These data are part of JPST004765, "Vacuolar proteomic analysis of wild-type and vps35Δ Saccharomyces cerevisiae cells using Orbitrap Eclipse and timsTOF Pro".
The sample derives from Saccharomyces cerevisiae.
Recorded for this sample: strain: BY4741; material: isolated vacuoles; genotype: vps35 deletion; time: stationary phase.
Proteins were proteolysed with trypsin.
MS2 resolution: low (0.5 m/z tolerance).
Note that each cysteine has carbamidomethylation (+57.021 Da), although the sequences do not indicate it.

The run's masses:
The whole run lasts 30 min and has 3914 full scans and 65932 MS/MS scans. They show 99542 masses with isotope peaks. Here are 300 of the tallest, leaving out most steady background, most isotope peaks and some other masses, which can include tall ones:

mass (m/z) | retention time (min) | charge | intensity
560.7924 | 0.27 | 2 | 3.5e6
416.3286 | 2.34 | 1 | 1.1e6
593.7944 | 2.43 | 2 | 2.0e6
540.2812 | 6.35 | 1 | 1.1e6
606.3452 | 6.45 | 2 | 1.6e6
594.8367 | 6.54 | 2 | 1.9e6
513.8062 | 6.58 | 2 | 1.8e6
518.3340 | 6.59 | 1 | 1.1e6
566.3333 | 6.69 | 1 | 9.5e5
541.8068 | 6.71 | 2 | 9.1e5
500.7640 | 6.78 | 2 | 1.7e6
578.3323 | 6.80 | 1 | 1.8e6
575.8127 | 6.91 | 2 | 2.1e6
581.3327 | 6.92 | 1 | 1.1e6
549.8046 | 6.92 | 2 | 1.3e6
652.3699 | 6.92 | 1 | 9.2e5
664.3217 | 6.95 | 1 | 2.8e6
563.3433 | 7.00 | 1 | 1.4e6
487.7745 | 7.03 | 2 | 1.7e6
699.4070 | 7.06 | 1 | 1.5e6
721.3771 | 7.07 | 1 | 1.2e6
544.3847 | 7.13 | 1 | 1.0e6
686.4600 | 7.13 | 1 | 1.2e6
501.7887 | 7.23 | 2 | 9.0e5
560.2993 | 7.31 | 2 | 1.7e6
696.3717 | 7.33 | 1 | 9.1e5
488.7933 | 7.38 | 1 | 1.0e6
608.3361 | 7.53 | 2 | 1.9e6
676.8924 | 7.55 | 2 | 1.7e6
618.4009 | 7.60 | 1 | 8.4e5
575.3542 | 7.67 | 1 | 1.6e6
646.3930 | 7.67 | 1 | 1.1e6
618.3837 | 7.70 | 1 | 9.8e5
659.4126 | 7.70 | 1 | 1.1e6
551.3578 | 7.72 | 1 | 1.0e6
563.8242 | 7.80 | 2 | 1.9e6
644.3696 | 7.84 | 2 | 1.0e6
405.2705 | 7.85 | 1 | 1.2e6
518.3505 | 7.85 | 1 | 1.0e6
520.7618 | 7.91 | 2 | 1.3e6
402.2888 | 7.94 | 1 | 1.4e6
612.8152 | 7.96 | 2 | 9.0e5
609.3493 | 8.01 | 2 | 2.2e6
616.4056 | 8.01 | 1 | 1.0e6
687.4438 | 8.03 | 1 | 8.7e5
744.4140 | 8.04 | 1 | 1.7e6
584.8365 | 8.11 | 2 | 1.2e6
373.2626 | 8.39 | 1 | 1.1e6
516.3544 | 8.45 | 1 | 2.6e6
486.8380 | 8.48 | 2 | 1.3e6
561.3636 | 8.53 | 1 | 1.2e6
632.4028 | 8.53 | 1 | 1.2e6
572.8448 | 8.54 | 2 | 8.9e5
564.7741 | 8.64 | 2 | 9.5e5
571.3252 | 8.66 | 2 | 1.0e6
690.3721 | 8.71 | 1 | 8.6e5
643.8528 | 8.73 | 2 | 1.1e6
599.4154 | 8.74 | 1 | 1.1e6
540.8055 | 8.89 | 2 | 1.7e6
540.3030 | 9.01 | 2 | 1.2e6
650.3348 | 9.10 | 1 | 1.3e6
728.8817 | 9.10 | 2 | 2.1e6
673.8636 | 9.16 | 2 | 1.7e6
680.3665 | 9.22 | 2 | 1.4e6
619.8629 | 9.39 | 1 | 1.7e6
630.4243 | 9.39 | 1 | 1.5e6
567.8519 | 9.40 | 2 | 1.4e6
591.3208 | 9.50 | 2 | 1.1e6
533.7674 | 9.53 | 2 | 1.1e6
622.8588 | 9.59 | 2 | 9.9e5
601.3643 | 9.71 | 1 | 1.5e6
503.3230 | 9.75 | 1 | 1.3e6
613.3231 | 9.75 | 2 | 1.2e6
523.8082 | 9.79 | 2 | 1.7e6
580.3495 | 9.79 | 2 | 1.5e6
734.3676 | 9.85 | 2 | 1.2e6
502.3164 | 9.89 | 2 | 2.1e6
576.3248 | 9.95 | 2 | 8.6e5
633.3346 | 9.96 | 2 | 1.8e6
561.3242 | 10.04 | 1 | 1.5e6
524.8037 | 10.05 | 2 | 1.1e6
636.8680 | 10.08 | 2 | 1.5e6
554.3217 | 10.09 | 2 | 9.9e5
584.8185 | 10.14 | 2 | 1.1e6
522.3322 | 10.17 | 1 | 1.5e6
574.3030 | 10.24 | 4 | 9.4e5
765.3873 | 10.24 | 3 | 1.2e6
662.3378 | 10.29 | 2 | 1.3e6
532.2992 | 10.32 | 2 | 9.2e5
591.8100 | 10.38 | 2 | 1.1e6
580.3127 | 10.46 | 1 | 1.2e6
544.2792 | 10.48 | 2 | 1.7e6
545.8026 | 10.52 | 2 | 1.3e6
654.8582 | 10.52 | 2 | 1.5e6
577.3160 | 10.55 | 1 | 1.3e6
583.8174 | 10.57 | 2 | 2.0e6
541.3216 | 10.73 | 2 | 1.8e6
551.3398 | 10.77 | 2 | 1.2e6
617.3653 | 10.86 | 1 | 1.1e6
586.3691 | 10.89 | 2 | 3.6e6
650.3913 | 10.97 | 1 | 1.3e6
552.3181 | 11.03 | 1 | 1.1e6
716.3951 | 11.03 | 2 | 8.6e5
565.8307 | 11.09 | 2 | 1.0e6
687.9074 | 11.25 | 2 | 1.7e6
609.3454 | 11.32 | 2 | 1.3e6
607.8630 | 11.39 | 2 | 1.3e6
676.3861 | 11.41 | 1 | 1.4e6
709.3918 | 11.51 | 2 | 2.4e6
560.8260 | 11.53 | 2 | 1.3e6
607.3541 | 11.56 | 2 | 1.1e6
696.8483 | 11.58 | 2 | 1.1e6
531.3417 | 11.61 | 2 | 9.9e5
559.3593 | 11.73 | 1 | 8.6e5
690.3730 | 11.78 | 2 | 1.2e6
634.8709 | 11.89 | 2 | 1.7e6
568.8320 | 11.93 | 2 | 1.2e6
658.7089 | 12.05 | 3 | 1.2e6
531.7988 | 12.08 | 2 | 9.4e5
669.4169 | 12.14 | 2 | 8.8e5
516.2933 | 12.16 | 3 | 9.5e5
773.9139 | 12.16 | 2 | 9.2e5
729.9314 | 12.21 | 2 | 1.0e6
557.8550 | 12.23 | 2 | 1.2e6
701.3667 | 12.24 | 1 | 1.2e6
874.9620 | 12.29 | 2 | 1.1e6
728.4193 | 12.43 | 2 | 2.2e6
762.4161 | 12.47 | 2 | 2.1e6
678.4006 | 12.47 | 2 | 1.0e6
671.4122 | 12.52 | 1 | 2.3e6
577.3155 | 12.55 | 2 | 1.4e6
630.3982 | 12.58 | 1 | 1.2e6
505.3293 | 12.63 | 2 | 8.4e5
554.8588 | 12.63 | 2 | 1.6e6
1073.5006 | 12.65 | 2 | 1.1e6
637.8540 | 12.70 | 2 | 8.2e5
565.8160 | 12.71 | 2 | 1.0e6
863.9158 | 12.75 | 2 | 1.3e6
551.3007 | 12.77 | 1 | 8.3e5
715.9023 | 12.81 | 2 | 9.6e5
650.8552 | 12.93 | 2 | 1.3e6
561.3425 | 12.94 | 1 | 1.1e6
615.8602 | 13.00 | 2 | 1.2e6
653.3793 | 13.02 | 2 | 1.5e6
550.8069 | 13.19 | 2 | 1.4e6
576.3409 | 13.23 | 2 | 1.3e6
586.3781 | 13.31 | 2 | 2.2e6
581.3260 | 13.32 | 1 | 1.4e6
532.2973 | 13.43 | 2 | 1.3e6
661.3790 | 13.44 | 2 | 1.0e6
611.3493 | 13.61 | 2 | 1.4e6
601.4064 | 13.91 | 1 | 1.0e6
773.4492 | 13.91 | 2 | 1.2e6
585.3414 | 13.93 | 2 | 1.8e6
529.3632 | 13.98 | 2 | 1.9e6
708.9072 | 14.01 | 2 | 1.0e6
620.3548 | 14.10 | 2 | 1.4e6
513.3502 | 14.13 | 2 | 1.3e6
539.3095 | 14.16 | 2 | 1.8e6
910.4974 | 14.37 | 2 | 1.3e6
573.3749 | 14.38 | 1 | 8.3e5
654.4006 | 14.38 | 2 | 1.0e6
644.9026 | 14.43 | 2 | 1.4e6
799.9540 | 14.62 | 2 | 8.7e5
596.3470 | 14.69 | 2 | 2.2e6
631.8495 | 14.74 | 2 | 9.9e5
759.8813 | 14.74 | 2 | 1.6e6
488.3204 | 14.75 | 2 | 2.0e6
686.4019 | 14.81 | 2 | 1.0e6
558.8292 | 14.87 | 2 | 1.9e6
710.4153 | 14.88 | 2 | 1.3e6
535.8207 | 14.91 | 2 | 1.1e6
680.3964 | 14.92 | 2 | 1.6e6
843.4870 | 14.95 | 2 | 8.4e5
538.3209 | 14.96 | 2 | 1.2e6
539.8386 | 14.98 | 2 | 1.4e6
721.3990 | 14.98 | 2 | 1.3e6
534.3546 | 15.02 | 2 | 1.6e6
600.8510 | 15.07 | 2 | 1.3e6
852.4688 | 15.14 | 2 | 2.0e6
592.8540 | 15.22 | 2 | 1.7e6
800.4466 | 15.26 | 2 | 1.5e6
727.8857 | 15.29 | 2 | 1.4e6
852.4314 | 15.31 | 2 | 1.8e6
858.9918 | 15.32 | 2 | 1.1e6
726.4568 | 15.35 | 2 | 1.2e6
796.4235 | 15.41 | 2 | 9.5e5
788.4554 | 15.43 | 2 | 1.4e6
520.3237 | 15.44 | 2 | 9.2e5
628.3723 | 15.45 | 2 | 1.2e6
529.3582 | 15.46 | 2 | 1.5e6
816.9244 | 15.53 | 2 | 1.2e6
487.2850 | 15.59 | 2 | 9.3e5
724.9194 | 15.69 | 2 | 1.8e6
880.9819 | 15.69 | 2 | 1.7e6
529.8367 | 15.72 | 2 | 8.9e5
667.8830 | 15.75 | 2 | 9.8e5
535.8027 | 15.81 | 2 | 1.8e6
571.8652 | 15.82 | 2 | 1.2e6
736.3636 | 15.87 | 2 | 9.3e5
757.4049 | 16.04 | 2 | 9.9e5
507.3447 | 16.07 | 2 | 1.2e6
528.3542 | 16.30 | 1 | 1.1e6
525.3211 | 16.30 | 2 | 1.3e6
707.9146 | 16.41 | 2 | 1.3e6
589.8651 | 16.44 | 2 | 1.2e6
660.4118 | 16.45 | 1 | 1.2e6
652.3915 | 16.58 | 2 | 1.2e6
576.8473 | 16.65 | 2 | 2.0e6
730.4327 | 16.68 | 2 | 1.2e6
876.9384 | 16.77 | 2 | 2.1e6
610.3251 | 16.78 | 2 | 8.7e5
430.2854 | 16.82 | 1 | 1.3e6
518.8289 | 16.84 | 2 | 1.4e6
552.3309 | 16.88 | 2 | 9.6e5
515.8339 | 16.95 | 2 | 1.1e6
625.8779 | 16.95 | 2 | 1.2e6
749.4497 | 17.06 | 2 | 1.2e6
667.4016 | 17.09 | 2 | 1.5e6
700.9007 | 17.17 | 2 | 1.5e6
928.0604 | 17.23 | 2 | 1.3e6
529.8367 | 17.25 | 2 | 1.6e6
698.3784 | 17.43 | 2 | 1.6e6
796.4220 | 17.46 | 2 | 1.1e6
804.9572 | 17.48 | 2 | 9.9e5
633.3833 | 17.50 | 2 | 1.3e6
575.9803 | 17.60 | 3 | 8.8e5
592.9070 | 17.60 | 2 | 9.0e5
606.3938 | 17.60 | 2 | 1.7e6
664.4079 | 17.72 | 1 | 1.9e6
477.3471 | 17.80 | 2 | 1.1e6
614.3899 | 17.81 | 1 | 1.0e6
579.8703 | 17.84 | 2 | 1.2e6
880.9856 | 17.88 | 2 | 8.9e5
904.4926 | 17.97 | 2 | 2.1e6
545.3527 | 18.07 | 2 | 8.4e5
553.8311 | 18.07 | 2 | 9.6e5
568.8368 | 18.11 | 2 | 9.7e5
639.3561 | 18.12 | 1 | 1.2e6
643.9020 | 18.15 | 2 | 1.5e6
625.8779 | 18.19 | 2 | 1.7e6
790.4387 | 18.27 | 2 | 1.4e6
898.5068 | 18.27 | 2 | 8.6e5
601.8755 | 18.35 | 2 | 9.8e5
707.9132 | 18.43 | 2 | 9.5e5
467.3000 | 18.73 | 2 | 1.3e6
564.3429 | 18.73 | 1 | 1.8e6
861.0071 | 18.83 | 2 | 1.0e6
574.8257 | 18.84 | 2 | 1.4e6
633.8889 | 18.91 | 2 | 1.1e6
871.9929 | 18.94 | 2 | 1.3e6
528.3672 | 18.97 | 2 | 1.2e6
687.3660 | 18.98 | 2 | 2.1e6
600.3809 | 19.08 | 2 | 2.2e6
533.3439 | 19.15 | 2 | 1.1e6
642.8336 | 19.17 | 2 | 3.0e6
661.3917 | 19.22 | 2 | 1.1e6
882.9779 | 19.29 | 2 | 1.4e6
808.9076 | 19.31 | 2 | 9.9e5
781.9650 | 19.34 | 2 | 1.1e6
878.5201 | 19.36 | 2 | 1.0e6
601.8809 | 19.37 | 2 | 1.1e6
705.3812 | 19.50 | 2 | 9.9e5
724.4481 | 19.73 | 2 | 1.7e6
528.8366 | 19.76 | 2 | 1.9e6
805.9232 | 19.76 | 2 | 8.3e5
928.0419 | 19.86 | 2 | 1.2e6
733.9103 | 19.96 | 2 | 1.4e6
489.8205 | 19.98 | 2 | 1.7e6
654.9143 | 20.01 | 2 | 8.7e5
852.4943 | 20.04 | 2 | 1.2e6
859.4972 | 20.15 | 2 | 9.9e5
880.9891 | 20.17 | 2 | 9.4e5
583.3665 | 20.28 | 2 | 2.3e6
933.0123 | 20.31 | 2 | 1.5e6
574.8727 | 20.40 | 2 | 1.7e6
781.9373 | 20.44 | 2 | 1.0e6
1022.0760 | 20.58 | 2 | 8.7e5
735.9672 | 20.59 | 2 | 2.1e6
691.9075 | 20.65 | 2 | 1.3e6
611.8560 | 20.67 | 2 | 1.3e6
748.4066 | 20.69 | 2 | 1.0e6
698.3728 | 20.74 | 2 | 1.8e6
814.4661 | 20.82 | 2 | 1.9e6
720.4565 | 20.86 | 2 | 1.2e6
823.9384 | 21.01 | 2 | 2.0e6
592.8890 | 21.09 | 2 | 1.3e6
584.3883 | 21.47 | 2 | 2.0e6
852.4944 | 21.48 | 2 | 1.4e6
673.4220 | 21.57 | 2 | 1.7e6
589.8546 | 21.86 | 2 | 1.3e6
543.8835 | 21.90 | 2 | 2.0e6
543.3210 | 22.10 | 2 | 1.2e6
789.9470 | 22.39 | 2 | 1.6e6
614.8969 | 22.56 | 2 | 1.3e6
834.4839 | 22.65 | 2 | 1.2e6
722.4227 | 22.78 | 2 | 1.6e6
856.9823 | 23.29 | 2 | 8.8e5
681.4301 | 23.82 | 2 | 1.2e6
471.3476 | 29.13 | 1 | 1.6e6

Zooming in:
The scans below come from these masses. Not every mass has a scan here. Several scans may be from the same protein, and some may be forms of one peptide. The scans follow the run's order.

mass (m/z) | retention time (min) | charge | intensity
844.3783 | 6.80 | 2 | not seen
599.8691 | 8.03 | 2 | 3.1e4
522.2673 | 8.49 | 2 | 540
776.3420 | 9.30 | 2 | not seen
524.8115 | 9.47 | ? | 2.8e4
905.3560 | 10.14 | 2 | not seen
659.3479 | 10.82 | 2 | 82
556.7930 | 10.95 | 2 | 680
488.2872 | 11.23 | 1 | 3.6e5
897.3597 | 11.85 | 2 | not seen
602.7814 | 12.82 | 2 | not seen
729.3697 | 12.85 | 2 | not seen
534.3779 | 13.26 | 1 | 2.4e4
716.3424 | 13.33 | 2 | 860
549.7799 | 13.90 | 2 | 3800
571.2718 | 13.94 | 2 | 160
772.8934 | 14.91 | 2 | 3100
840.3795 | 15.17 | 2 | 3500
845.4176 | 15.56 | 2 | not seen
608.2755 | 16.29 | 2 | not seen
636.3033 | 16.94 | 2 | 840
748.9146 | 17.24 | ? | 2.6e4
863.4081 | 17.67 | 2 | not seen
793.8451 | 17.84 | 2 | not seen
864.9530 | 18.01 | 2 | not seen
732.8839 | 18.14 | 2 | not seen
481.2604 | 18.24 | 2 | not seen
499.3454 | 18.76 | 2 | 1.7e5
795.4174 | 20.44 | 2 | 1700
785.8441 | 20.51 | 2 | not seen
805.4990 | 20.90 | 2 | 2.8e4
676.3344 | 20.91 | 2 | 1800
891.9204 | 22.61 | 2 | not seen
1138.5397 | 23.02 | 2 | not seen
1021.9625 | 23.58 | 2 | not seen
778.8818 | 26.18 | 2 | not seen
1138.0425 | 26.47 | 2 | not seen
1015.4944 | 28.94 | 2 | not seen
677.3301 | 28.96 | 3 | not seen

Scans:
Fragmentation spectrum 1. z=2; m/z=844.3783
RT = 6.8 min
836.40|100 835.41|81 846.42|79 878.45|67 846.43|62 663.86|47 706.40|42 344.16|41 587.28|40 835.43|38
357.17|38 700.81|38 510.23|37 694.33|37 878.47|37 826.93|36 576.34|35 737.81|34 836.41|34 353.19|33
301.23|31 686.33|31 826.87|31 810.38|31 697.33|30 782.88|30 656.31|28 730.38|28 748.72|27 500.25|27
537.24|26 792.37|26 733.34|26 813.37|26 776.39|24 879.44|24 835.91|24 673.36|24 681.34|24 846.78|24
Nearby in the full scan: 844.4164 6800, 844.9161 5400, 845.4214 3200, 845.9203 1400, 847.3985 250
Ion assignments: 301.23 y3+, 344.16 b3+, 576.34 y6+, 656.31 b6-NH3+, 673.36 b6+, 730.38 y15++, 792.37 b7-H2O+, 810.38 b7+, 835.41 p-H2O++, 878.45 y10+
Peptide: NNDLESHSSGATSSPGK
Estimated confidence: high

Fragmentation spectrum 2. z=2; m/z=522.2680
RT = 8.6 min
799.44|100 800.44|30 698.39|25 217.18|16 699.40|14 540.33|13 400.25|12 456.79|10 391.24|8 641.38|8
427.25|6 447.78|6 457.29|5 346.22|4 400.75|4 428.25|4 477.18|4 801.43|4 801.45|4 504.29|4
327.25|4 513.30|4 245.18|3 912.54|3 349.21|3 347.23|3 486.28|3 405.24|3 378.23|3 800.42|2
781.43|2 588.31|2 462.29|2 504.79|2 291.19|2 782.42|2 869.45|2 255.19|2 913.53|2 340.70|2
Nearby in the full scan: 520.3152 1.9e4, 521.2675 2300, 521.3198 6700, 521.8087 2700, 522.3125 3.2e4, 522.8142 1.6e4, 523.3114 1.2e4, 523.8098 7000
Ion assignments: 217.18 a2+, 245.18 b2+, 346.22 b3+, 400.25 y7++, 427.25 y3+, 456.79 y8++, 486.28 b5-H2O+, 504.29 b5+, 513.30 p-H2O++, 540.33 y4+, 641.38 y5+, 698.39 y6+, 699.40 y6+ M+1, 781.43 y7-H2O+, 799.44 y7+, 800.42 y7+ M+1, 869.45 b8+, 912.54 y8+, 913.53 y8+ M+1
Peptide: MITGTIHDR
Estimated confidence: very high

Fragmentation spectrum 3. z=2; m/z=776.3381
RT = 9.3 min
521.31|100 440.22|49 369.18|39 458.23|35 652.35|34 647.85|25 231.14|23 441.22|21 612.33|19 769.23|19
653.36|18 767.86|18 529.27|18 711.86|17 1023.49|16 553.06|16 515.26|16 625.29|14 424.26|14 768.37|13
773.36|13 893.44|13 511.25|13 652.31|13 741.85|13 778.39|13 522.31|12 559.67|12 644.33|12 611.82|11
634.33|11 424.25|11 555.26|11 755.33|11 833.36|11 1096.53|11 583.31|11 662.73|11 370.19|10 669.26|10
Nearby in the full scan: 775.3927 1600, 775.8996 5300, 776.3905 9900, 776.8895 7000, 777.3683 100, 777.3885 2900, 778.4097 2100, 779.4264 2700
Ion assignments: 231.14 a2+, 369.18 b4-H2O+, 370.19 b4-H2O+ M+1, 424.26 y3+, 440.22 b5-H2O+, 458.23 b5+, 511.25 b6-H2O+, 521.31 y4+, 522.31 y4+ M+1, 529.27 b6+, 583.31 y10++, 611.82 y11++, 625.29 b7-H2O+, 634.33 y5-H2O+, 652.35 y5+, 653.36 y5+ M+1, 711.86 y13++, 755.33 b8-NH3+, 1023.49 y8+
Peptide: EEAGAANEQMPYNK
Estimated confidence: very high

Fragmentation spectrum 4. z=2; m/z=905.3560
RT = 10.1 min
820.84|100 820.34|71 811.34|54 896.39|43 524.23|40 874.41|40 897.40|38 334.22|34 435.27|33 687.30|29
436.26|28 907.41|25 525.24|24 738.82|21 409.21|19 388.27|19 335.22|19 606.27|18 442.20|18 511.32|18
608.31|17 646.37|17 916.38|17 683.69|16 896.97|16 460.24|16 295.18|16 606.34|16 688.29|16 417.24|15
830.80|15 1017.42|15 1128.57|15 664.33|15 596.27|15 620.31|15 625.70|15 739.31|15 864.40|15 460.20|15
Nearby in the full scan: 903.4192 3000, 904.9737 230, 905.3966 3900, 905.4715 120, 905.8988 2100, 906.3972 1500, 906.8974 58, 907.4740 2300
Ion assignments: 334.22 b3+, 409.21 y3+, 417.24 b4-H2O+, 435.27 b4+, 524.23 y4+, 646.37 b7-H2O+, 664.33 b7+, 687.30 y5+, 738.82 y13++, 811.34 y14-H2O++, 820.34 y14++, 896.39 p-H2O++, 916.38 y7+, 1017.42 y8+
Peptide: GIYTDGGETDNYDM(ox)DK
Estimated confidence: very high

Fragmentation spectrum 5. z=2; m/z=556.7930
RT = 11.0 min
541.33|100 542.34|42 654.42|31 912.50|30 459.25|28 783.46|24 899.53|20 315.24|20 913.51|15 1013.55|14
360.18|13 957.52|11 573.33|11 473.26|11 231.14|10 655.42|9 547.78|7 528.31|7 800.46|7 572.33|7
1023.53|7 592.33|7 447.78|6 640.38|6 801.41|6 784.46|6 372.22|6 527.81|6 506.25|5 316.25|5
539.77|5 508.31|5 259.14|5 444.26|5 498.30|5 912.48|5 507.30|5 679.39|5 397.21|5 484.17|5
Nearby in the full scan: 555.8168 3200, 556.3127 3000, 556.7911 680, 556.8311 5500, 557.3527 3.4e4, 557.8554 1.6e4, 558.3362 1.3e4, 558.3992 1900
Ion assignments: 315.24 y3+, 444.26 y4+, 447.78 y8-H2O++, 459.25 b4+, 498.30 y9-H2O++, 541.33 y5+, 542.34 y5+ M+1, 547.78 p-H2O++, 572.33 b5+, 654.42 y6+, 655.42 y6+ M+1, 783.46 y7+, 784.46 y7+ M+1, 912.50 y8+, 913.51 y8+ M+1, 1013.55 y9+
Peptide: VTEEIPEPAK
Estimated confidence: very high

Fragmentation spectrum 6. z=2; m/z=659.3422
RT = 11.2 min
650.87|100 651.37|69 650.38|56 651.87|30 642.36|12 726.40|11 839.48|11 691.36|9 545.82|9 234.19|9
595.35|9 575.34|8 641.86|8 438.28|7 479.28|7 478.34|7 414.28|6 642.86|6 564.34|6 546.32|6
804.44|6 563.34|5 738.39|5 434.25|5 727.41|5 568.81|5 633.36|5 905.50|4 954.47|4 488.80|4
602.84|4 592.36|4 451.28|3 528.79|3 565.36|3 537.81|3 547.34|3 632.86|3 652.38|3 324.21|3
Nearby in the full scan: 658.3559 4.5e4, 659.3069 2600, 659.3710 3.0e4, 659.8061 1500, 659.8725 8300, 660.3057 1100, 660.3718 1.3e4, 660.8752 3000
Ion assignments: 234.19 y2+, 324.21 b3-H2O+, 451.28 a4+, 479.28 b4+, 488.80 y8++, 545.82 y9++, 546.32 y5-NH3+, 563.34 y5+, 564.34 a5+, 575.34 b5-NH3+, 592.36 b5+, 595.35 y10++, 650.38 p-H2O++, 726.40 y6+, 738.39 b6-NH3+, 839.48 y7+, 954.47 b8-NH3+
Peptide: QVNHLYSELSK
Estimated confidence: very high

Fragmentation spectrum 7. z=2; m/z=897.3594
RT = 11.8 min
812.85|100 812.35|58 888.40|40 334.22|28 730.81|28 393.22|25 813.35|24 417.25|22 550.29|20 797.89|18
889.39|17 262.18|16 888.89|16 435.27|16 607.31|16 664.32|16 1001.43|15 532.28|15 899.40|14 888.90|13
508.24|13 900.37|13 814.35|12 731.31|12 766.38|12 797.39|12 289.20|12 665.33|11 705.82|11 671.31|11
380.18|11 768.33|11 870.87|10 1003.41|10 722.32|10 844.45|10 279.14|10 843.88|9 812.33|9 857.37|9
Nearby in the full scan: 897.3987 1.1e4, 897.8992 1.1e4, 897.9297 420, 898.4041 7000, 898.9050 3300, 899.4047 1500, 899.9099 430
Against scan 4, the neutral mass is about 15.99 Da lighter. Shared peaks include that scan's b3+, b4+ and b7+. Shifted by that mass: scan 4's y3+ to 393.22, y4+ to 508.24, y5+ to 671.31, y7+ to 900.37, y8+ to 1001.43.
Ion assignments: 262.18 y2+, 334.22 b3+, 393.22 y3+, 417.25 b4-H2O+, 435.27 b4+, 508.24 y4+, 532.28 b5-H2O+, 550.29 b5+, 607.31 b6+, 664.32 b7+, 671.31 y5+, 730.81 y13++, 768.33 y6-NH3+, 812.35 y14++, 888.40 p-H2O++, 900.37 y7+, 1001.43 y8+
Peptide: GIYTDGGETDNYDMDK
Estimated confidence: very high

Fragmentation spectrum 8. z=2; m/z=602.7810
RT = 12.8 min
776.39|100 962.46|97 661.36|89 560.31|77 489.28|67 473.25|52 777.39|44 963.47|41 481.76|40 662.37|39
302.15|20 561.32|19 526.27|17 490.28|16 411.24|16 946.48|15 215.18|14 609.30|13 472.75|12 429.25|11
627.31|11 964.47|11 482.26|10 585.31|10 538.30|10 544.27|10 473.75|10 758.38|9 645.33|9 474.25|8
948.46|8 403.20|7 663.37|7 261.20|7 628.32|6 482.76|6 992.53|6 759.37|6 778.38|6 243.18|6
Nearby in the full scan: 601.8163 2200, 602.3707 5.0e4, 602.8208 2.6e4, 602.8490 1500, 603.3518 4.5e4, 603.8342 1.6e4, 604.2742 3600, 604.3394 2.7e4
Ion assignments: no ion series assigned
Peptide: no peptide assigned

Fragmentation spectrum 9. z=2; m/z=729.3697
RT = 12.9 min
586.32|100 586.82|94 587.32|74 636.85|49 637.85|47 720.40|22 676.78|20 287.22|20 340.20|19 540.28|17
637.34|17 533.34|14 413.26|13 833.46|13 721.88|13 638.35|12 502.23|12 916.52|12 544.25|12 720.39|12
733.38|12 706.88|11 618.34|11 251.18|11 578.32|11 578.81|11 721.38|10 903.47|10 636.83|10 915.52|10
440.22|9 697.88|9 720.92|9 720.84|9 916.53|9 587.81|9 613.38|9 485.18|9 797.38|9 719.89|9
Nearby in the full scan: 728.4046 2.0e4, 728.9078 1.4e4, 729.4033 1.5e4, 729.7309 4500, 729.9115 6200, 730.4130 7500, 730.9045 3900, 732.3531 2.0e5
Ion assignments: no ion series assigned
Peptide: not identified

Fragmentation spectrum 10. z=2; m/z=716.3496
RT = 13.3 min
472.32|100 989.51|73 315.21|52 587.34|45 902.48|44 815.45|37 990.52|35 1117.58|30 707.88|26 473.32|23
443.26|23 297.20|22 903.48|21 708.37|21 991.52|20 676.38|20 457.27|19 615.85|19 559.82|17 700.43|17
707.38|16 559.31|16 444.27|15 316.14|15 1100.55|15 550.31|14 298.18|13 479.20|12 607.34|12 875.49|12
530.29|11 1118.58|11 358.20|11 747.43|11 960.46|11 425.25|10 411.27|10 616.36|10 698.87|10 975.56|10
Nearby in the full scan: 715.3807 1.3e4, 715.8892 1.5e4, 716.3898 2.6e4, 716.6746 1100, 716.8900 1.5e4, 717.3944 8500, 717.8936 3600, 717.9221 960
Ion assignments: 297.20 b3-H2O+, 315.21 b3+, 358.20 y3-NH3+, 425.25 b4-H2O+, 443.26 b4+, 472.32 y4+, 473.32 y4+ M+1, 530.29 b5+, 559.31 y10++, 587.34 y5+, 615.85 y11++, 700.43 y6+, 707.38 p-H2O++, 815.45 y7+, 902.48 y8+, 903.48 y8+ M+1, 960.46 b9+, 989.51 y9+, 990.52 y9+ M+1, 1100.55 y10-NH3+, 1117.58 y10+, 1118.58 y10+ M+1
Peptide: NSLQSSDIDPDLK
Estimated confidence: very high

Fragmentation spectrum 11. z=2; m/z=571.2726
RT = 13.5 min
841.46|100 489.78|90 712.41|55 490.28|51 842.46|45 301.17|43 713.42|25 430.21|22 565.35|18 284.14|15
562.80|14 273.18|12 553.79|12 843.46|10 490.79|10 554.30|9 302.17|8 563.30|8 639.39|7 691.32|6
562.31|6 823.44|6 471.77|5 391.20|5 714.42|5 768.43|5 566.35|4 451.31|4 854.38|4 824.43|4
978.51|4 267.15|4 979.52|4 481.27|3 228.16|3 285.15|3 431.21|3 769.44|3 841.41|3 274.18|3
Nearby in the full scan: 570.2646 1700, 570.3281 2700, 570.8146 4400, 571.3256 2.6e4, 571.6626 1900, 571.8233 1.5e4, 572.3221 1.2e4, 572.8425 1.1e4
Ion assignments: 273.18 a2+, 284.14 b2-NH3+, 301.17 b2+, 430.21 b3+, 431.21 b3+ M+1, 451.31 y3+, 489.78 y7++, 562.31 p-H2O++, 565.35 y4+, 566.35 y4+ M+1, 691.32 b5+, 712.41 y5+, 713.42 y5+ M+1, 823.44 y6-H2O+, 841.46 y6+, 842.46 y6+ M+1, 854.38 b6+, 978.51 y7+
Peptide: YHEFNYIR
Estimated confidence: very high

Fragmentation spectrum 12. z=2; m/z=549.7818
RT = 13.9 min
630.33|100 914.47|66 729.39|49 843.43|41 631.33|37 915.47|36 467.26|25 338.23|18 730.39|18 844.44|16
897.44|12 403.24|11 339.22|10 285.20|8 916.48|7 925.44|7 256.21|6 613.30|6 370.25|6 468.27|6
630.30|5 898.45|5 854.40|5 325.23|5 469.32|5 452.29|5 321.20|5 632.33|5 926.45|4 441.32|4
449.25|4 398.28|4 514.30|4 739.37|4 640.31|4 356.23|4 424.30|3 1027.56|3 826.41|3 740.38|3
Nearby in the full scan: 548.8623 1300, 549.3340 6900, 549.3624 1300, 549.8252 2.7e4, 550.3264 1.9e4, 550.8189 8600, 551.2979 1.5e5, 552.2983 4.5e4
Ion assignments: 256.21 b3+, 321.20 y2-NH3+, 338.23 y2+, 370.25 b4+, 441.32 a5+, 449.25 y3-H2O+, 452.29 b5-NH3+, 467.26 y3+, 468.27 y3+ M+1, 469.32 b5+, 514.30 y8++, 613.30 y4-NH3+, 630.33 y4+, 631.33 y4+ M+1, 632.33 b6+, 729.39 y5+, 730.39 y5+ M+1, 826.41 y6-NH3+, 843.43 y6+, 844.44 y6+ M+1, 897.44 y7-NH3+, 898.45 y7-NH3+ M+1, 914.47 y7+, 915.47 y7+ M+1, 1027.56 y8+
Peptide: ALANVYEYR
Estimated confidence: very high

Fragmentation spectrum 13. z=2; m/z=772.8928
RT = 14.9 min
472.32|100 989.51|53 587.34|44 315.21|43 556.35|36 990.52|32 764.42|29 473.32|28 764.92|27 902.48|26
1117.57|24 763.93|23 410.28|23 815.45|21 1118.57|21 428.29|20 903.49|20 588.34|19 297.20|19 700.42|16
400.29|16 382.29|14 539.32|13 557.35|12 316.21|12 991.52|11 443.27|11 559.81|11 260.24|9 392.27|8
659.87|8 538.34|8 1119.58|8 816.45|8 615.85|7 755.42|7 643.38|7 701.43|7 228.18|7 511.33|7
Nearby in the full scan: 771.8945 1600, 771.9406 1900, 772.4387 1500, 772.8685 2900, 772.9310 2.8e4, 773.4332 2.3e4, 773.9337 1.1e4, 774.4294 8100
Compared with scan 10, the neutral mass is about 113.09 Da heavier. Shared peaks include scan 10's y4+, y5+, y6+, y7+, y8+, y9+, y10+ and y11++. Moved by the same mass: that scan's b3+ to 428.29 (b4+ here), b4+ to 556.35 (b5+ here), b5+ to 643.38 (b6+ here).
Ion assignments: 228.18 b2+, 260.24 y2+, 297.20 b3-H2O+, 315.21 b3+, 400.29 a4+, 410.28 b4-H2O+, 428.29 b4+, 472.32 y4+, 473.32 y4+ M+1, 538.34 b5-H2O+, 539.32 b5-NH3+, 556.35 b5+, 557.35 b5+ M+1, 587.34 y5+, 588.34 y5+ M+1, 615.85 y11++, 643.38 b6+, 700.42 y6+, 701.43 y6+ M+1, 763.93 p-H2O++, 815.45 y7+, 816.45 y7+ M+1, 902.48 y8+, 903.49 y8+ M+1, 989.51 y9+, 990.52 y9+ M+1, 1117.57 y10+, 1118.57 y10+ M+1
Peptide: LNSLQSSDIDPDLK
Estimated confidence: very high

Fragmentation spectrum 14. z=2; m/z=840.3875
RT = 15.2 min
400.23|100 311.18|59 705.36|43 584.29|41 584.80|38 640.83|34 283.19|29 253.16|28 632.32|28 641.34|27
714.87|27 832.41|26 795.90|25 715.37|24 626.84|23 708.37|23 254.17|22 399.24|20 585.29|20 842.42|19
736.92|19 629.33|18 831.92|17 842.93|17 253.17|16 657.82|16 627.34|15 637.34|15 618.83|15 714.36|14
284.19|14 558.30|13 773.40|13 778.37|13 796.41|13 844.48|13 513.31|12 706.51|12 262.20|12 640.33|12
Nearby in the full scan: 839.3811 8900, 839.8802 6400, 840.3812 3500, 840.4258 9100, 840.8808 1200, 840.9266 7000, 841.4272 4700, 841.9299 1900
Ion assignments: 253.16 y2+, 399.24 b4+, 400.23 y3+, 513.31 y4+, 584.29 b11++, 629.33 b6+, 640.83 b12++, 795.90 b14++ or y14-H2O++
Peptide: ANVNETASHNEIFYA
Estimated confidence: very low

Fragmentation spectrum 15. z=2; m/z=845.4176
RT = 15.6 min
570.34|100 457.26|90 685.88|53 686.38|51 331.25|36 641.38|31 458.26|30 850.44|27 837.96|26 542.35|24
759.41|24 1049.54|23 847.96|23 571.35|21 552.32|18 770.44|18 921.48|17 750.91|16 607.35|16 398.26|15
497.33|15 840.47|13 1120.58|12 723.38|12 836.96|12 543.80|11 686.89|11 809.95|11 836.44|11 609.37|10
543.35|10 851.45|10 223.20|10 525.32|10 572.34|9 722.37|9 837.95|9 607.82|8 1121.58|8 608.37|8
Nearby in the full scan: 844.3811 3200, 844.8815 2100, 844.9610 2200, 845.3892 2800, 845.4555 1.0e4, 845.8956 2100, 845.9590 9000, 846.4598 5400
Ion assignments: 331.25 y3+, 457.26 b4+, 458.26 b4+ M+1, 525.32 y9++, 542.35 a5+, 552.32 b5-H2O+, 570.34 b5+, 571.35 b5+ M+1, 607.35 y5+, 641.38 b6+, 685.88 y12++, 722.37 y6+, 759.41 y13++, 809.95 y14++, 836.44 p-H2O++, 840.47 b8+, 850.44 y7+, 851.45 y7+ M+1, 921.48 y8+, 1049.54 y9+, 1120.58 y10+, 1121.58 y10+ M+1
Peptide: ATFHLAQAQDFEGVR
Estimated confidence: very high

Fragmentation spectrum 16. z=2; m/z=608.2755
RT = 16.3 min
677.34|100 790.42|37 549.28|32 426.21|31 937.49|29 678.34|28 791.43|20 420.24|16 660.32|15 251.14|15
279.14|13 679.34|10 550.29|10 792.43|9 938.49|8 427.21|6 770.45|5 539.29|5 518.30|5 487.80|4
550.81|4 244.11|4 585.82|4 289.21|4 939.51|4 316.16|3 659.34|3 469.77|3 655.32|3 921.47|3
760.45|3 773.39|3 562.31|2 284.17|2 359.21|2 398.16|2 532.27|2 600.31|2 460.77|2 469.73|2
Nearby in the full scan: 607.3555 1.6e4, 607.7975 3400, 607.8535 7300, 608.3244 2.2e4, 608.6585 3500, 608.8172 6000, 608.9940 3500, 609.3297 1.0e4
Ion assignments: 251.14 a2+, 279.14 b2+, 289.21 y2+, 398.16 a3+, 420.24 y3+, 426.21 b3+, 427.21 b3+ M+1, 532.27 y4-NH3+, 539.29 b4+, 549.28 y4+, 550.29 y4+ M+1, 550.81 y8++, 659.34 y5-H2O+, 660.32 y5-NH3+, 677.34 y5+, 678.34 y5+ M+1, 773.39 y6-NH3+, 790.42 y6+, 791.43 y6+ M+1, 937.49 y7+, 938.49 y7+ M+1
Peptide: DYFIQEMNR
Estimated confidence: very high

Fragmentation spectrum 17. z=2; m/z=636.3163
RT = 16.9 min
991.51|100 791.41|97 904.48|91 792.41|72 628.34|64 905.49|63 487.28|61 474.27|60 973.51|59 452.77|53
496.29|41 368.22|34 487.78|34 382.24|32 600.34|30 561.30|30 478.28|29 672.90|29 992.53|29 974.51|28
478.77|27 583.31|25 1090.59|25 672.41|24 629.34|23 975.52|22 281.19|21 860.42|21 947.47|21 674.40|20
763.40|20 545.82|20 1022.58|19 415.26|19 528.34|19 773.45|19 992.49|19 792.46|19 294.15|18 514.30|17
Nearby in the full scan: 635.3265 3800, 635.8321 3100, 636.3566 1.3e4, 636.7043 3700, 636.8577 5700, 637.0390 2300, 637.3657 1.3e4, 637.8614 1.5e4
Ion assignments: 281.19 y2+, 368.22 y3+, 382.24 b3-NH3+, 452.77 b7++, 496.29 b4-H2O+ or b8++, 514.30 b4+, 545.82 b9++, 628.34 b5+, 629.34 b5+ M+1, 763.40 a6+, 773.45 b6-H2O+, 791.41 b6+, 904.48 b7+, 905.49 b7+ M+1, 973.51 b8-H2O+, 991.51 b8+, 992.49 b8+ M+1, 1090.59 b9+
Peptide: ERIN(deam)NYISVY
Estimated confidence: moderate
Alternatives: ERINN(deam)YISVY - very low
The peaks do not settle the modification site.

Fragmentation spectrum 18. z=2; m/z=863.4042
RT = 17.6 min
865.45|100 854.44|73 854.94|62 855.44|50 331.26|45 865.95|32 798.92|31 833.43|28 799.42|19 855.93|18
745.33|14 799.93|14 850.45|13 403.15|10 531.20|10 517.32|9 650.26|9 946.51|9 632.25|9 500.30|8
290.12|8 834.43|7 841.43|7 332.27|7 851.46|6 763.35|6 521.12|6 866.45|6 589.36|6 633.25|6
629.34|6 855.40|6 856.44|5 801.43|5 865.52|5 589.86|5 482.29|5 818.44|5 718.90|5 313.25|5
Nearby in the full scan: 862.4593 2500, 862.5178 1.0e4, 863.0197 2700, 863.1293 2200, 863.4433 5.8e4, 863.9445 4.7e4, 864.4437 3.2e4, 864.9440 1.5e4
Ion assignments: 290.12 b2+, 313.25 y2-H2O+, 331.26 y2+, 403.15 b3-H2O+, 482.29 y8++, 500.30 y4-NH3+, 517.32 y4+, 521.12 a4+, 531.20 b4-H2O+, 589.36 y10++, 629.34 y5-NH3+, 632.25 b5-H2O+, 650.26 b5+, 718.90 y12++, 745.33 b6-H2O+, 763.35 b6+, 798.92 y13++, 833.43 y7-NH3+, 834.43 y7-NH3+ M+1, 850.45 y7+, 851.46 y7+ M+1, 854.44 p-H2O++, 946.51 y8-NH3+
Peptide: ECMQTLLGFEADRR
Estimated confidence: very high

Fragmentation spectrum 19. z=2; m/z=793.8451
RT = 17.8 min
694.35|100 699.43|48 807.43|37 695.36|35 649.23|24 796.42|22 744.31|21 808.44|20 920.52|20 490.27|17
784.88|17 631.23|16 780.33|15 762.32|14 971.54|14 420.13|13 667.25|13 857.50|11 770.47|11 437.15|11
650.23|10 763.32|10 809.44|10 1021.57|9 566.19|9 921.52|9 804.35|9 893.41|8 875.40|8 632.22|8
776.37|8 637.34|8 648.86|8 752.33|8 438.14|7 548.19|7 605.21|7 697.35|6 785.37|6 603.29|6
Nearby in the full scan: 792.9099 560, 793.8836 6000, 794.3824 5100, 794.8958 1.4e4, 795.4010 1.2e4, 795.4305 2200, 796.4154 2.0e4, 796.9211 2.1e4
Ion assignments: 437.15 b3+, 490.27 y4+, 548.19 b4-H2O+, 566.19 b4+, 637.34 y5+, 649.23 b5-H2O+, 667.25 b5+, 694.35 y6+, 695.36 y6+ M+1, 752.33 a6+, 762.32 b6-H2O+, 780.33 b6+, 784.88 p-H2O++, 807.43 y7+, 808.44 y7+ M+1, 875.40 b7-H2O+, 893.41 b7+, 920.52 y8+, 921.52 y8+ M+1, 1021.57 y9+
Peptide: ECM(ox)Q(deam)TLLGFEADR
Estimated confidence: high

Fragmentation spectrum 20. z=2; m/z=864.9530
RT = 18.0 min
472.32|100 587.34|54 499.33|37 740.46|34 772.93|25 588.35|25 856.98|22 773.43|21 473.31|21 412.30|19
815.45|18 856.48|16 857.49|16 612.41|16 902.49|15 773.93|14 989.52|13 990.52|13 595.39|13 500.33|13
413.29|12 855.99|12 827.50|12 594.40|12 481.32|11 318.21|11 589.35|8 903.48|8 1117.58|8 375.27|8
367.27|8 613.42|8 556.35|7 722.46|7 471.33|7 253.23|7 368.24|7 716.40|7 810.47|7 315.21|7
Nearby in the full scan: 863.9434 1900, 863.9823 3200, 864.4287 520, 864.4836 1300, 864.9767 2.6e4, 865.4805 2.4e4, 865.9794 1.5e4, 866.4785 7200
Against scan 13, this peptide measures about 184.12 Da heavier. Recurring here: scan 13's y4+, y5+, y7+, y8+, y9+ and y10+. Moved by the same mass: scan 13's b2+ to 412.30 (b4+ here), b3+ to 499.33 (b5+ here), b4+ to 612.41 (b6+ here), b5+ to 740.46 (b7+ here), b6+ to 827.50 (b8+ here).
Ion assignments: 375.27 y3+, 412.30 b4+, 471.33 a5+, 472.32 y4+, 473.31 y4+ M+1, 481.32 b5-H2O+, 499.33 b5+, 500.33 b5+ M+1, 587.34 y5+, 588.35 y5+ M+1, 594.40 b6-H2O+, 595.39 b6-NH3+, 612.41 b6+, 613.42 b6+ M+1, 716.40 y13++, 722.46 b7-H2O+, 740.46 b7+, 772.93 y14++, 810.47 b8-NH3+, 815.45 y7+, 827.50 b8+, 855.99 p-H2O++, 902.49 y8+, 903.48 y8+ M+1, 989.52 y9+, 1117.58 y10+
Peptide: IALNSLQSSDIDPDLK
Estimated confidence: very high

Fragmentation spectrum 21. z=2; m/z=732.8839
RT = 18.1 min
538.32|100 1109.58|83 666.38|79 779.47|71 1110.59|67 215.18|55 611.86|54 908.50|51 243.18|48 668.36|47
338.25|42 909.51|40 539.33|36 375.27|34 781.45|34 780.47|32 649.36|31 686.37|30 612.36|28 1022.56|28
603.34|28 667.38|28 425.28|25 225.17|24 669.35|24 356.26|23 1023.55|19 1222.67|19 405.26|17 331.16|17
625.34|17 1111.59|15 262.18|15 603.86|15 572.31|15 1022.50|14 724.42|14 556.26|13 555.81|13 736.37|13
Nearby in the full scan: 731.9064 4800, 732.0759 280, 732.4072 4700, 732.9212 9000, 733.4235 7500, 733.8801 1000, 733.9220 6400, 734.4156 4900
Ion assignments: 215.18 a2+, 225.17 b2-H2O+, 243.18 b2+, 262.18 y2+, 338.25 b3-H2O+, 356.26 b3+, 375.27 y3+, 425.28 b4-H2O+, 538.32 y4+, 539.33 y4+ M+1, 611.86 y10++, 649.36 y5-NH3+, 666.38 y5+, 667.38 y5+ M+1, 668.36 y11++ or b6-H2O+, 686.37 b6+, 779.47 y6+, 780.47 y6+ M+1, 781.45 b7-H2O+, 908.50 y7+, 1022.56 y8+, 1023.55 y8+ M+1, 1109.58 y9+, 1110.59 y9+ M+1, 1222.67 y10+
Peptide: EILSNELQYIDK
Estimated confidence: very high

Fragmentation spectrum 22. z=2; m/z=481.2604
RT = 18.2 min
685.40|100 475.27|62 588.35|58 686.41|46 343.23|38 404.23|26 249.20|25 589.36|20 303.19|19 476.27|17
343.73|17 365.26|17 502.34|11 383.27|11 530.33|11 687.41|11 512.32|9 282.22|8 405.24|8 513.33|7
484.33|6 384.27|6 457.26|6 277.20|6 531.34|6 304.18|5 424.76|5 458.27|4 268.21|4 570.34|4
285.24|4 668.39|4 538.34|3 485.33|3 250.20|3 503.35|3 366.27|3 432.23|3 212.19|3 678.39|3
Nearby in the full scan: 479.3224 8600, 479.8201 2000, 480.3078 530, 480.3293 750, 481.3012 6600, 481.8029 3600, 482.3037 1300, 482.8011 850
Ion assignments: 249.20 a2+, 277.20 b2+, 285.24 y2-H2O+, 303.19 y2+, 343.23 y6++, 404.23 y3+, 405.24 y3+ M+1, 424.76 y7++, 457.26 y4-H2O+, 475.27 y4+, 476.27 y4+ M+1, 530.33 a5+, 570.34 y5-H2O+, 588.35 y5+, 589.36 y5+ M+1, 685.40 y6+, 686.41 y6+ M+1
Peptide: LYPLATFH
Estimated confidence: very high

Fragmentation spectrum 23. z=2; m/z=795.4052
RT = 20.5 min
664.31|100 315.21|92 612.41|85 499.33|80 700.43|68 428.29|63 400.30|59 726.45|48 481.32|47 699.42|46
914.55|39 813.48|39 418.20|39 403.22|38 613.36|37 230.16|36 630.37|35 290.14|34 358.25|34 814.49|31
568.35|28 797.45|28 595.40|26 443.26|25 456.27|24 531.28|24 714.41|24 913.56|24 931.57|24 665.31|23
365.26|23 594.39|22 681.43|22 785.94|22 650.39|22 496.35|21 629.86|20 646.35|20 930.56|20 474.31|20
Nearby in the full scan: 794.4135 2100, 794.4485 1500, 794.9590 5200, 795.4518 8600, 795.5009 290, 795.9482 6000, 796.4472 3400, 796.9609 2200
Ion assignments: 315.21 b3+, 400.30 a4+, 428.29 b4+, 481.32 b5-H2O+, 499.33 b5+, 594.39 b6-H2O+, 595.40 b6-NH3+, 612.41 b6+, 613.36 b6+ M+1, 646.35 y6-H2O+, 664.31 y6+, 665.31 y6+ M+1, 726.45 b7+, 813.48 b8+
Peptide: SINIALNSLQSSDID
Estimated confidence: very high

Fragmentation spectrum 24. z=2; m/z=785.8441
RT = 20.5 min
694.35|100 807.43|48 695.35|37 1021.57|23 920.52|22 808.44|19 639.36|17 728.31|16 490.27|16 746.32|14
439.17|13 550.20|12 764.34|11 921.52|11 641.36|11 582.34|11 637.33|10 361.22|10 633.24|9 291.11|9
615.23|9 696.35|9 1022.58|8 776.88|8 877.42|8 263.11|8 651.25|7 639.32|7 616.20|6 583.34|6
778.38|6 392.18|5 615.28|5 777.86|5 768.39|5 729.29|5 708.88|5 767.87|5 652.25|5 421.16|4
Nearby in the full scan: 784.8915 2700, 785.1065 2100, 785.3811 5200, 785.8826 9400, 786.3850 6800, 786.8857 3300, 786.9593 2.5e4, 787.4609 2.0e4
Against scan 19, the neutral mass is about 16.00 Da lighter. Recurring here: that scan's y4+, y5+, y6+, y7+, y8+ and y9+. Moved by the same mass: that scan's b3+ to 421.16, b4+ to 550.20, b5+ to 651.25, b6+ to 764.34, b7+ to 877.42.
Ion assignments: 361.22 y3+, 421.16 b3+, 490.27 y4+, 550.20 b4+, 633.24 b5-H2O+, 637.33 y5+, 641.36 y11++, 651.25 b5+, 694.35 y6+, 695.35 y6+ M+1, 746.32 b6-H2O+, 764.34 b6+, 776.88 p-H2O++, 807.43 y7+, 808.44 y7+ M+1, 877.42 b7+, 920.52 y8+, 921.52 y8+ M+1, 1021.57 y9+, 1022.58 y9+ M+1
Peptide: ECMQ(deam)TLLGFEADR
Estimated confidence: very high

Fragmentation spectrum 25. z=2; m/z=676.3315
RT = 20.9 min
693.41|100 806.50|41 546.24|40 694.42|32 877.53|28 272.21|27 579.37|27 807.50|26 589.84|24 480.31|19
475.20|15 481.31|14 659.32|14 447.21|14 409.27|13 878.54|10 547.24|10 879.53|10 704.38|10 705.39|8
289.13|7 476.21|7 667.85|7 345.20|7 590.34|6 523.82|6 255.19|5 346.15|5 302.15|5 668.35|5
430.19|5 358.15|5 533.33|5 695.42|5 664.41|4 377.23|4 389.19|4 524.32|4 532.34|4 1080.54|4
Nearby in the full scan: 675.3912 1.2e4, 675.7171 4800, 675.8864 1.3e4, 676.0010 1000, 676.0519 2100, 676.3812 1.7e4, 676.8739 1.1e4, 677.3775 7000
Ion assignments: 255.19 y2-NH3+, 272.21 y2+, 289.13 b2+, 409.27 y3+, 447.21 a3+, 475.20 b3+, 480.31 y4+, 532.34 y9++, 546.24 b4+, 547.24 b4+ M+1, 579.37 y5+, 659.32 b5+, 693.41 y6+, 694.42 y6+ M+1, 806.50 y7+, 807.50 y7+ M+1, 877.53 y8+, 878.54 y8+ M+1, 1080.54 b9+
Peptide: (ac)-MDWAINVAHPR
Estimated confidence: very high

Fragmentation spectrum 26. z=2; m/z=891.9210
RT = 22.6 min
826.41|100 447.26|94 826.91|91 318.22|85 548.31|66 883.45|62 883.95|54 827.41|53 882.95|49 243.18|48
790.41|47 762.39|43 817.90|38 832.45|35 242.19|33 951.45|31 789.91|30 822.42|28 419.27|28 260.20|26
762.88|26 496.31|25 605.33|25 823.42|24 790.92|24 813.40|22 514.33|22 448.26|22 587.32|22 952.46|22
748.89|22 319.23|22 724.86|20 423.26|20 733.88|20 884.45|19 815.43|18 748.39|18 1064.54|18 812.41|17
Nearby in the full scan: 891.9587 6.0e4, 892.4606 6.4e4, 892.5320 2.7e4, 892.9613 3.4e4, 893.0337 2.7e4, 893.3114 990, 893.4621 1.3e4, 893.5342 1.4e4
Ion assignments: 242.19 y2-H2O+, 243.18 y2-NH3+, 260.20 y2+, 318.22 b3+, 419.27 a4+, 423.26 y3+, 447.26 b4+, 448.26 b4+ M+1, 548.31 b5+, 587.32 b6-H2O+, 605.33 b6+, 762.39 b13++, 789.91 y13++, 815.43 b8-NH3+, 822.42 y6+, 826.41 b14++, 832.45 b8+, 882.95 p-H2O++, 951.45 y7+, 952.46 y7+ M+1, 1064.54 y8+
Peptide: GFLETGNLEDHFYQL
Estimated confidence: very high

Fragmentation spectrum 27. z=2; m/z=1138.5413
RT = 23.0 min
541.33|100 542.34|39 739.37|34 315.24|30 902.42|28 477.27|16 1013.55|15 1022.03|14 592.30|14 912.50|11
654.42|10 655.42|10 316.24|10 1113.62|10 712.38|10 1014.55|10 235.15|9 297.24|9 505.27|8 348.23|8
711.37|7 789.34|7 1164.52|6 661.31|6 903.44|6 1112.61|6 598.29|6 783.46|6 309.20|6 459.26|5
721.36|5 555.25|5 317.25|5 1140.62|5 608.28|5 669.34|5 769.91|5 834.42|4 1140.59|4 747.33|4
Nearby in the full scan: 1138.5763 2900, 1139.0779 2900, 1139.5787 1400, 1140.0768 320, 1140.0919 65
Ion assignments: 235.15 b2+, 297.24 y3-H2O+, 315.24 y3+, 348.23 b3+, 459.26 b4-H2O+, 477.27 b4+, 541.33 y5+, 542.34 y5+ M+1, 592.30 b5+, 654.42 y6+, 711.37 a6+, 721.36 b6-H2O+, 739.37 b6+, 783.46 y7+, 902.42 b7+, 903.44 b7+ M+1, 912.50 y8+, 1013.55 y9+, 1014.55 y9+ M+1, 1112.61 y10+
Peptide: AYLEDFYNFVTEEIPEPAK isolated at M+1
Estimated confidence: moderate
Alternatives: AYLEDFYN(deam)FVTEEIPEPAK - very low
Either deamidation, or the instrument picked a heavier isotope.

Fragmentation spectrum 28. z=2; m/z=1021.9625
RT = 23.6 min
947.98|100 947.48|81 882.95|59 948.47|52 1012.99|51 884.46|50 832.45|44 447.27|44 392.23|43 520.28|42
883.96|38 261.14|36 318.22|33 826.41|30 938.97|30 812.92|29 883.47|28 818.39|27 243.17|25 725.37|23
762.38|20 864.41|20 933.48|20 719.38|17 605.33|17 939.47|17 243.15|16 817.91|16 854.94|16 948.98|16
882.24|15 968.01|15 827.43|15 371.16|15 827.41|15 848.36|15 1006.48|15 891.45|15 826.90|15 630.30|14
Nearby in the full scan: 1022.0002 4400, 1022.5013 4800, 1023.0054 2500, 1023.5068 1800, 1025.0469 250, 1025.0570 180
Compared with scan 26, the neutral mass is about 260.08 Da heavier. Recurring here: that scan's b3+, b4+, b6+, b8+, b13++ and b14++. Shifted by that mass: that scan's y2+ to 520.28 (y4+ here).
Ion assignments: 261.14 y2-H2O+, 318.22 b3+, 392.23 y3+, 447.27 b4+, 520.28 y4+, 605.33 b6+, 719.38 b7+, 762.38 b13++, 826.41 b14++, 832.45 b8+, 882.95 b15++, 933.48 a9+, 947.48 b16++, 1012.99 p-H2O++
Peptide: GFLETGNLEDHFYQLEM
Estimated confidence: very high

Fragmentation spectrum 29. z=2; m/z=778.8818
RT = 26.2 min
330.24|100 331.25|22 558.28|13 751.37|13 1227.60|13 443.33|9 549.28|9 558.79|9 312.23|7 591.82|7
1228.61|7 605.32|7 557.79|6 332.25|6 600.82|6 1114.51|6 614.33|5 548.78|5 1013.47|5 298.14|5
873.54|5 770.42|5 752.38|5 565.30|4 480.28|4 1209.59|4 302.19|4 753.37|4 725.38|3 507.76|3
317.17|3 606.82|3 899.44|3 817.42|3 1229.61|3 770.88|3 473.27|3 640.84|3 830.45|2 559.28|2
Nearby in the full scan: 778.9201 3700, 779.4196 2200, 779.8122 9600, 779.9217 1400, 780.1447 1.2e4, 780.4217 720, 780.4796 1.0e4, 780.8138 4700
Ion assignments: 298.14 b2+, 312.23 y3-H2O+, 330.24 y3+, 443.33 y4+, 480.28 a4+, 565.30 b5+, 751.37 b6+, 752.38 b6+ M+1, 1013.47 b8+, 1114.51 b9+, 1209.59 b10-H2O+, 1227.60 b10+, 1228.61 b10+ M+1
Peptide: CHPLGWFDTLPTL
Estimated confidence: very high

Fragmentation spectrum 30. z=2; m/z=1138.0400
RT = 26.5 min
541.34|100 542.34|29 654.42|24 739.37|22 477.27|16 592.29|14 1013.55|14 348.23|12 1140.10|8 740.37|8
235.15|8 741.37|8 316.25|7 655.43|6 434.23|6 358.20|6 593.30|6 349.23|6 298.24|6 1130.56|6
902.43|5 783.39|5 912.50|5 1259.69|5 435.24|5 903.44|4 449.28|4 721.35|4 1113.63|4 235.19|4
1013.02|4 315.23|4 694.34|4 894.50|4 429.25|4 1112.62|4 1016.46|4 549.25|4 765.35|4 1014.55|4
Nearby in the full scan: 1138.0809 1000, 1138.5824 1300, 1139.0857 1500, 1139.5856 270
Compared with scan 5, the neutral mass is about 1162.49 Da heavier. Recurring here: that scan's y3+, y5+, y6+, y7+, y8+ and y9+.
Ion assignments: 235.15 b2+, 298.24 y3-NH3+, 315.23 y3+, 348.23 b3+, 449.28 a4+, 477.27 b4+, 541.34 y5+, 542.34 y5+ M+1, 592.29 b5+, 593.30 b5+ M+1, 654.42 y6+, 655.43 y6+ M+1, 721.35 b6-H2O+, 739.37 b6+, 740.37 b6+ M+1, 765.35 y7-H2O+, 783.39 y7+, 894.50 y8-H2O+, 902.43 b7+, 912.50 y8+, 1013.55 y9+, 1014.55 y9+ M+1, 1016.46 b8+, 1112.62 y10+, 1259.69 y11+
Peptide: AYLEDFYNFVTEEIPEPAK
Estimated confidence: very high

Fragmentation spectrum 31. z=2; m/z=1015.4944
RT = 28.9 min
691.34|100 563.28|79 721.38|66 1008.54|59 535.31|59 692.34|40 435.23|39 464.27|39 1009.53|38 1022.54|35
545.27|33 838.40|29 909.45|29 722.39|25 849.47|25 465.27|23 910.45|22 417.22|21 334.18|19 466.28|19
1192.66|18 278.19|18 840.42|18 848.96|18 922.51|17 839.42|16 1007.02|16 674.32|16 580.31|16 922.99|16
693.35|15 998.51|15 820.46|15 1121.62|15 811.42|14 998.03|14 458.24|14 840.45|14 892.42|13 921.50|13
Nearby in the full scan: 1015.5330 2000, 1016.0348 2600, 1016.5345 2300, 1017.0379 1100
Ion assignments: 278.19 y2+, 334.18 b3+, 417.22 b4-H2O+, 435.23 b4+, 464.27 y3+, 535.31 y4+, 545.27 b5-H2O+, 563.28 b5+, 674.32 b6-NH3+, 691.34 b6+, 692.34 b6+ M+1, 721.38 y5+, 722.39 y5+ M+1, 820.46 y6+, 838.40 b7+, 839.42 b7+ M+1, 848.96 y14++, 892.42 b8-NH3+, 909.45 b8+, 910.45 b8+ M+1, 921.50 y7+, 922.51 y15++, 1008.54 y8+, 1009.53 y8+ M+1, 1022.54 b9+, 1121.62 y9+, 1192.66 y10+
Peptide: DAFTQQFAISTVWAWMK
Estimated confidence: very high

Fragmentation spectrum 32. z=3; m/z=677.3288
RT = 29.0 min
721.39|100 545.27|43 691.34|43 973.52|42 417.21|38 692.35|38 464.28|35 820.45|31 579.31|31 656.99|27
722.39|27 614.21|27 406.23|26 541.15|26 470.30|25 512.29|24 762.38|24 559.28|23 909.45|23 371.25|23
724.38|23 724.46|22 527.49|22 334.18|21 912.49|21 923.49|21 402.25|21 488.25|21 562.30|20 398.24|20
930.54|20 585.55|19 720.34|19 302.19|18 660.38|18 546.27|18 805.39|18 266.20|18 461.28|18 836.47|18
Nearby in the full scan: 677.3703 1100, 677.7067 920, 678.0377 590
The same neutral mass as scan 31, at another charge and at about the same time. The peaks in common include that scan's b3+, b6+, b8+, y3+, y5+ and y6+.
Ion assignments: 334.18 b3+, 417.21 b4-H2O+, 461.28 y7++, 464.28 y3+, 545.27 b5-H2O+, 691.34 b6+, 721.39 y5+, 722.39 y5+ M+1, 820.45 y6+, 909.45 b8+
Peptide: DAFTQQFAISTVWAWMK
Estimated confidence: high

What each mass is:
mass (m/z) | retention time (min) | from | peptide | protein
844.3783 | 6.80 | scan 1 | NNDLESHSSGATSSPGK | MPS3
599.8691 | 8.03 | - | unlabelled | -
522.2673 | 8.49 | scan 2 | MITGTIHDR | VMA6
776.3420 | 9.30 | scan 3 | EEAGAANEQMPYNK | MPS3
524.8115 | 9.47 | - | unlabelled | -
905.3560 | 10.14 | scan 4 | GIYTDGGETDNYDM(ox)DK | MPS3
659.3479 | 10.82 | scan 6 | QVNHLYSELSK | MPS3
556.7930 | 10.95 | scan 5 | VTEEIPEPAK | VMA6
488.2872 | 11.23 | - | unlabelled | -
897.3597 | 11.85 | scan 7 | GIYTDGGETDNYDMDK | MPS3
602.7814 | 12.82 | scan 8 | unlabelled | -
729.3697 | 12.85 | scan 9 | unlabelled | -
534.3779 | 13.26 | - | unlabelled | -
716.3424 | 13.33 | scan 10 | NSLQSSDIDPDLK | VMA6
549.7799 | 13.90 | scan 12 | ALANVYEYR | VMA6
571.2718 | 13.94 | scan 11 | YHEFNYIR | VMA6
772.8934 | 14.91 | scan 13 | LNSLQSSDIDPDLK | VMA6
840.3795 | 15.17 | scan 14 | ANVNETASHNEIFYA (only a guess) | LEO1, if the peptide is right
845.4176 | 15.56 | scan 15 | ATFHLAQAQDFEGVR | VMA6
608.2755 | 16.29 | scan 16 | DYFIQEMNR | MPS3
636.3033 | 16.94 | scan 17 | ERIN(deam)NYISVY (site uncertain) | VMA6
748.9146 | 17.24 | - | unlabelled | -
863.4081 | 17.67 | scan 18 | ECMQTLLGFEADRR | VMA6
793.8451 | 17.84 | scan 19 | ECM(ox)Q(deam)TLLGFEADR | VMA6
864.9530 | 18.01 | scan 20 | IALNSLQSSDIDPDLK | VMA6
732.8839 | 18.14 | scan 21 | EILSNELQYIDK | MPS3
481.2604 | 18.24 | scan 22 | LYPLATFH | VMA6
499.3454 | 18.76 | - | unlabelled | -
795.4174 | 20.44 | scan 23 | SINIALNSLQSSDID | VMA6
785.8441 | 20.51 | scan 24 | ECMQ(deam)TLLGFEADR | VMA6
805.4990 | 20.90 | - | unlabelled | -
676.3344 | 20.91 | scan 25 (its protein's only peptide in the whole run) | (ac)-MDWAINVAHPR | ECM27 (rests on one peptide)
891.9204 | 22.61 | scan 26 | GFLETGNLEDHFYQL | VMA6
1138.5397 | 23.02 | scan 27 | AYLEDFYNFVTEEIPEPAK isolated at M+1 (uncertain) | VMA6
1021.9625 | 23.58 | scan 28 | GFLETGNLEDHFYQLEM | VMA6
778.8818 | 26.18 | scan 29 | CHPLGWFDTLPTL | VMA6
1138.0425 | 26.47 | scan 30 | AYLEDFYNFVTEEIPEPAK | VMA6
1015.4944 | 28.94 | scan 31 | DAFTQQFAISTVWAWMK | VMA6
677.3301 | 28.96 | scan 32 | DAFTQQFAISTVWAWMK | VMA6

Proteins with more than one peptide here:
- Scans 1, 3, 4, 6, 7, 16 and 21: 6 peptides of Spindle pole body assembly component MPS3 (MPS3, P47069). These scans cover residues 10-23, 51-66, 177-193, 201-211 and 351-371 of its 682 residues.
- Scans 2, 5, 10, 11, 12, 13, 15, 17, 18, 19, 20, 22, 23, 24, 26, 27, 28, 29, 30, 31 and 32: 18 peptides of V-type proton ATPase subunit d (VMA6, P32366). These scans cover residues 77-84, 110-118, 127-139, 187-238, 248-266, 268-293, 298-314 and 336-345 of its 345 residues.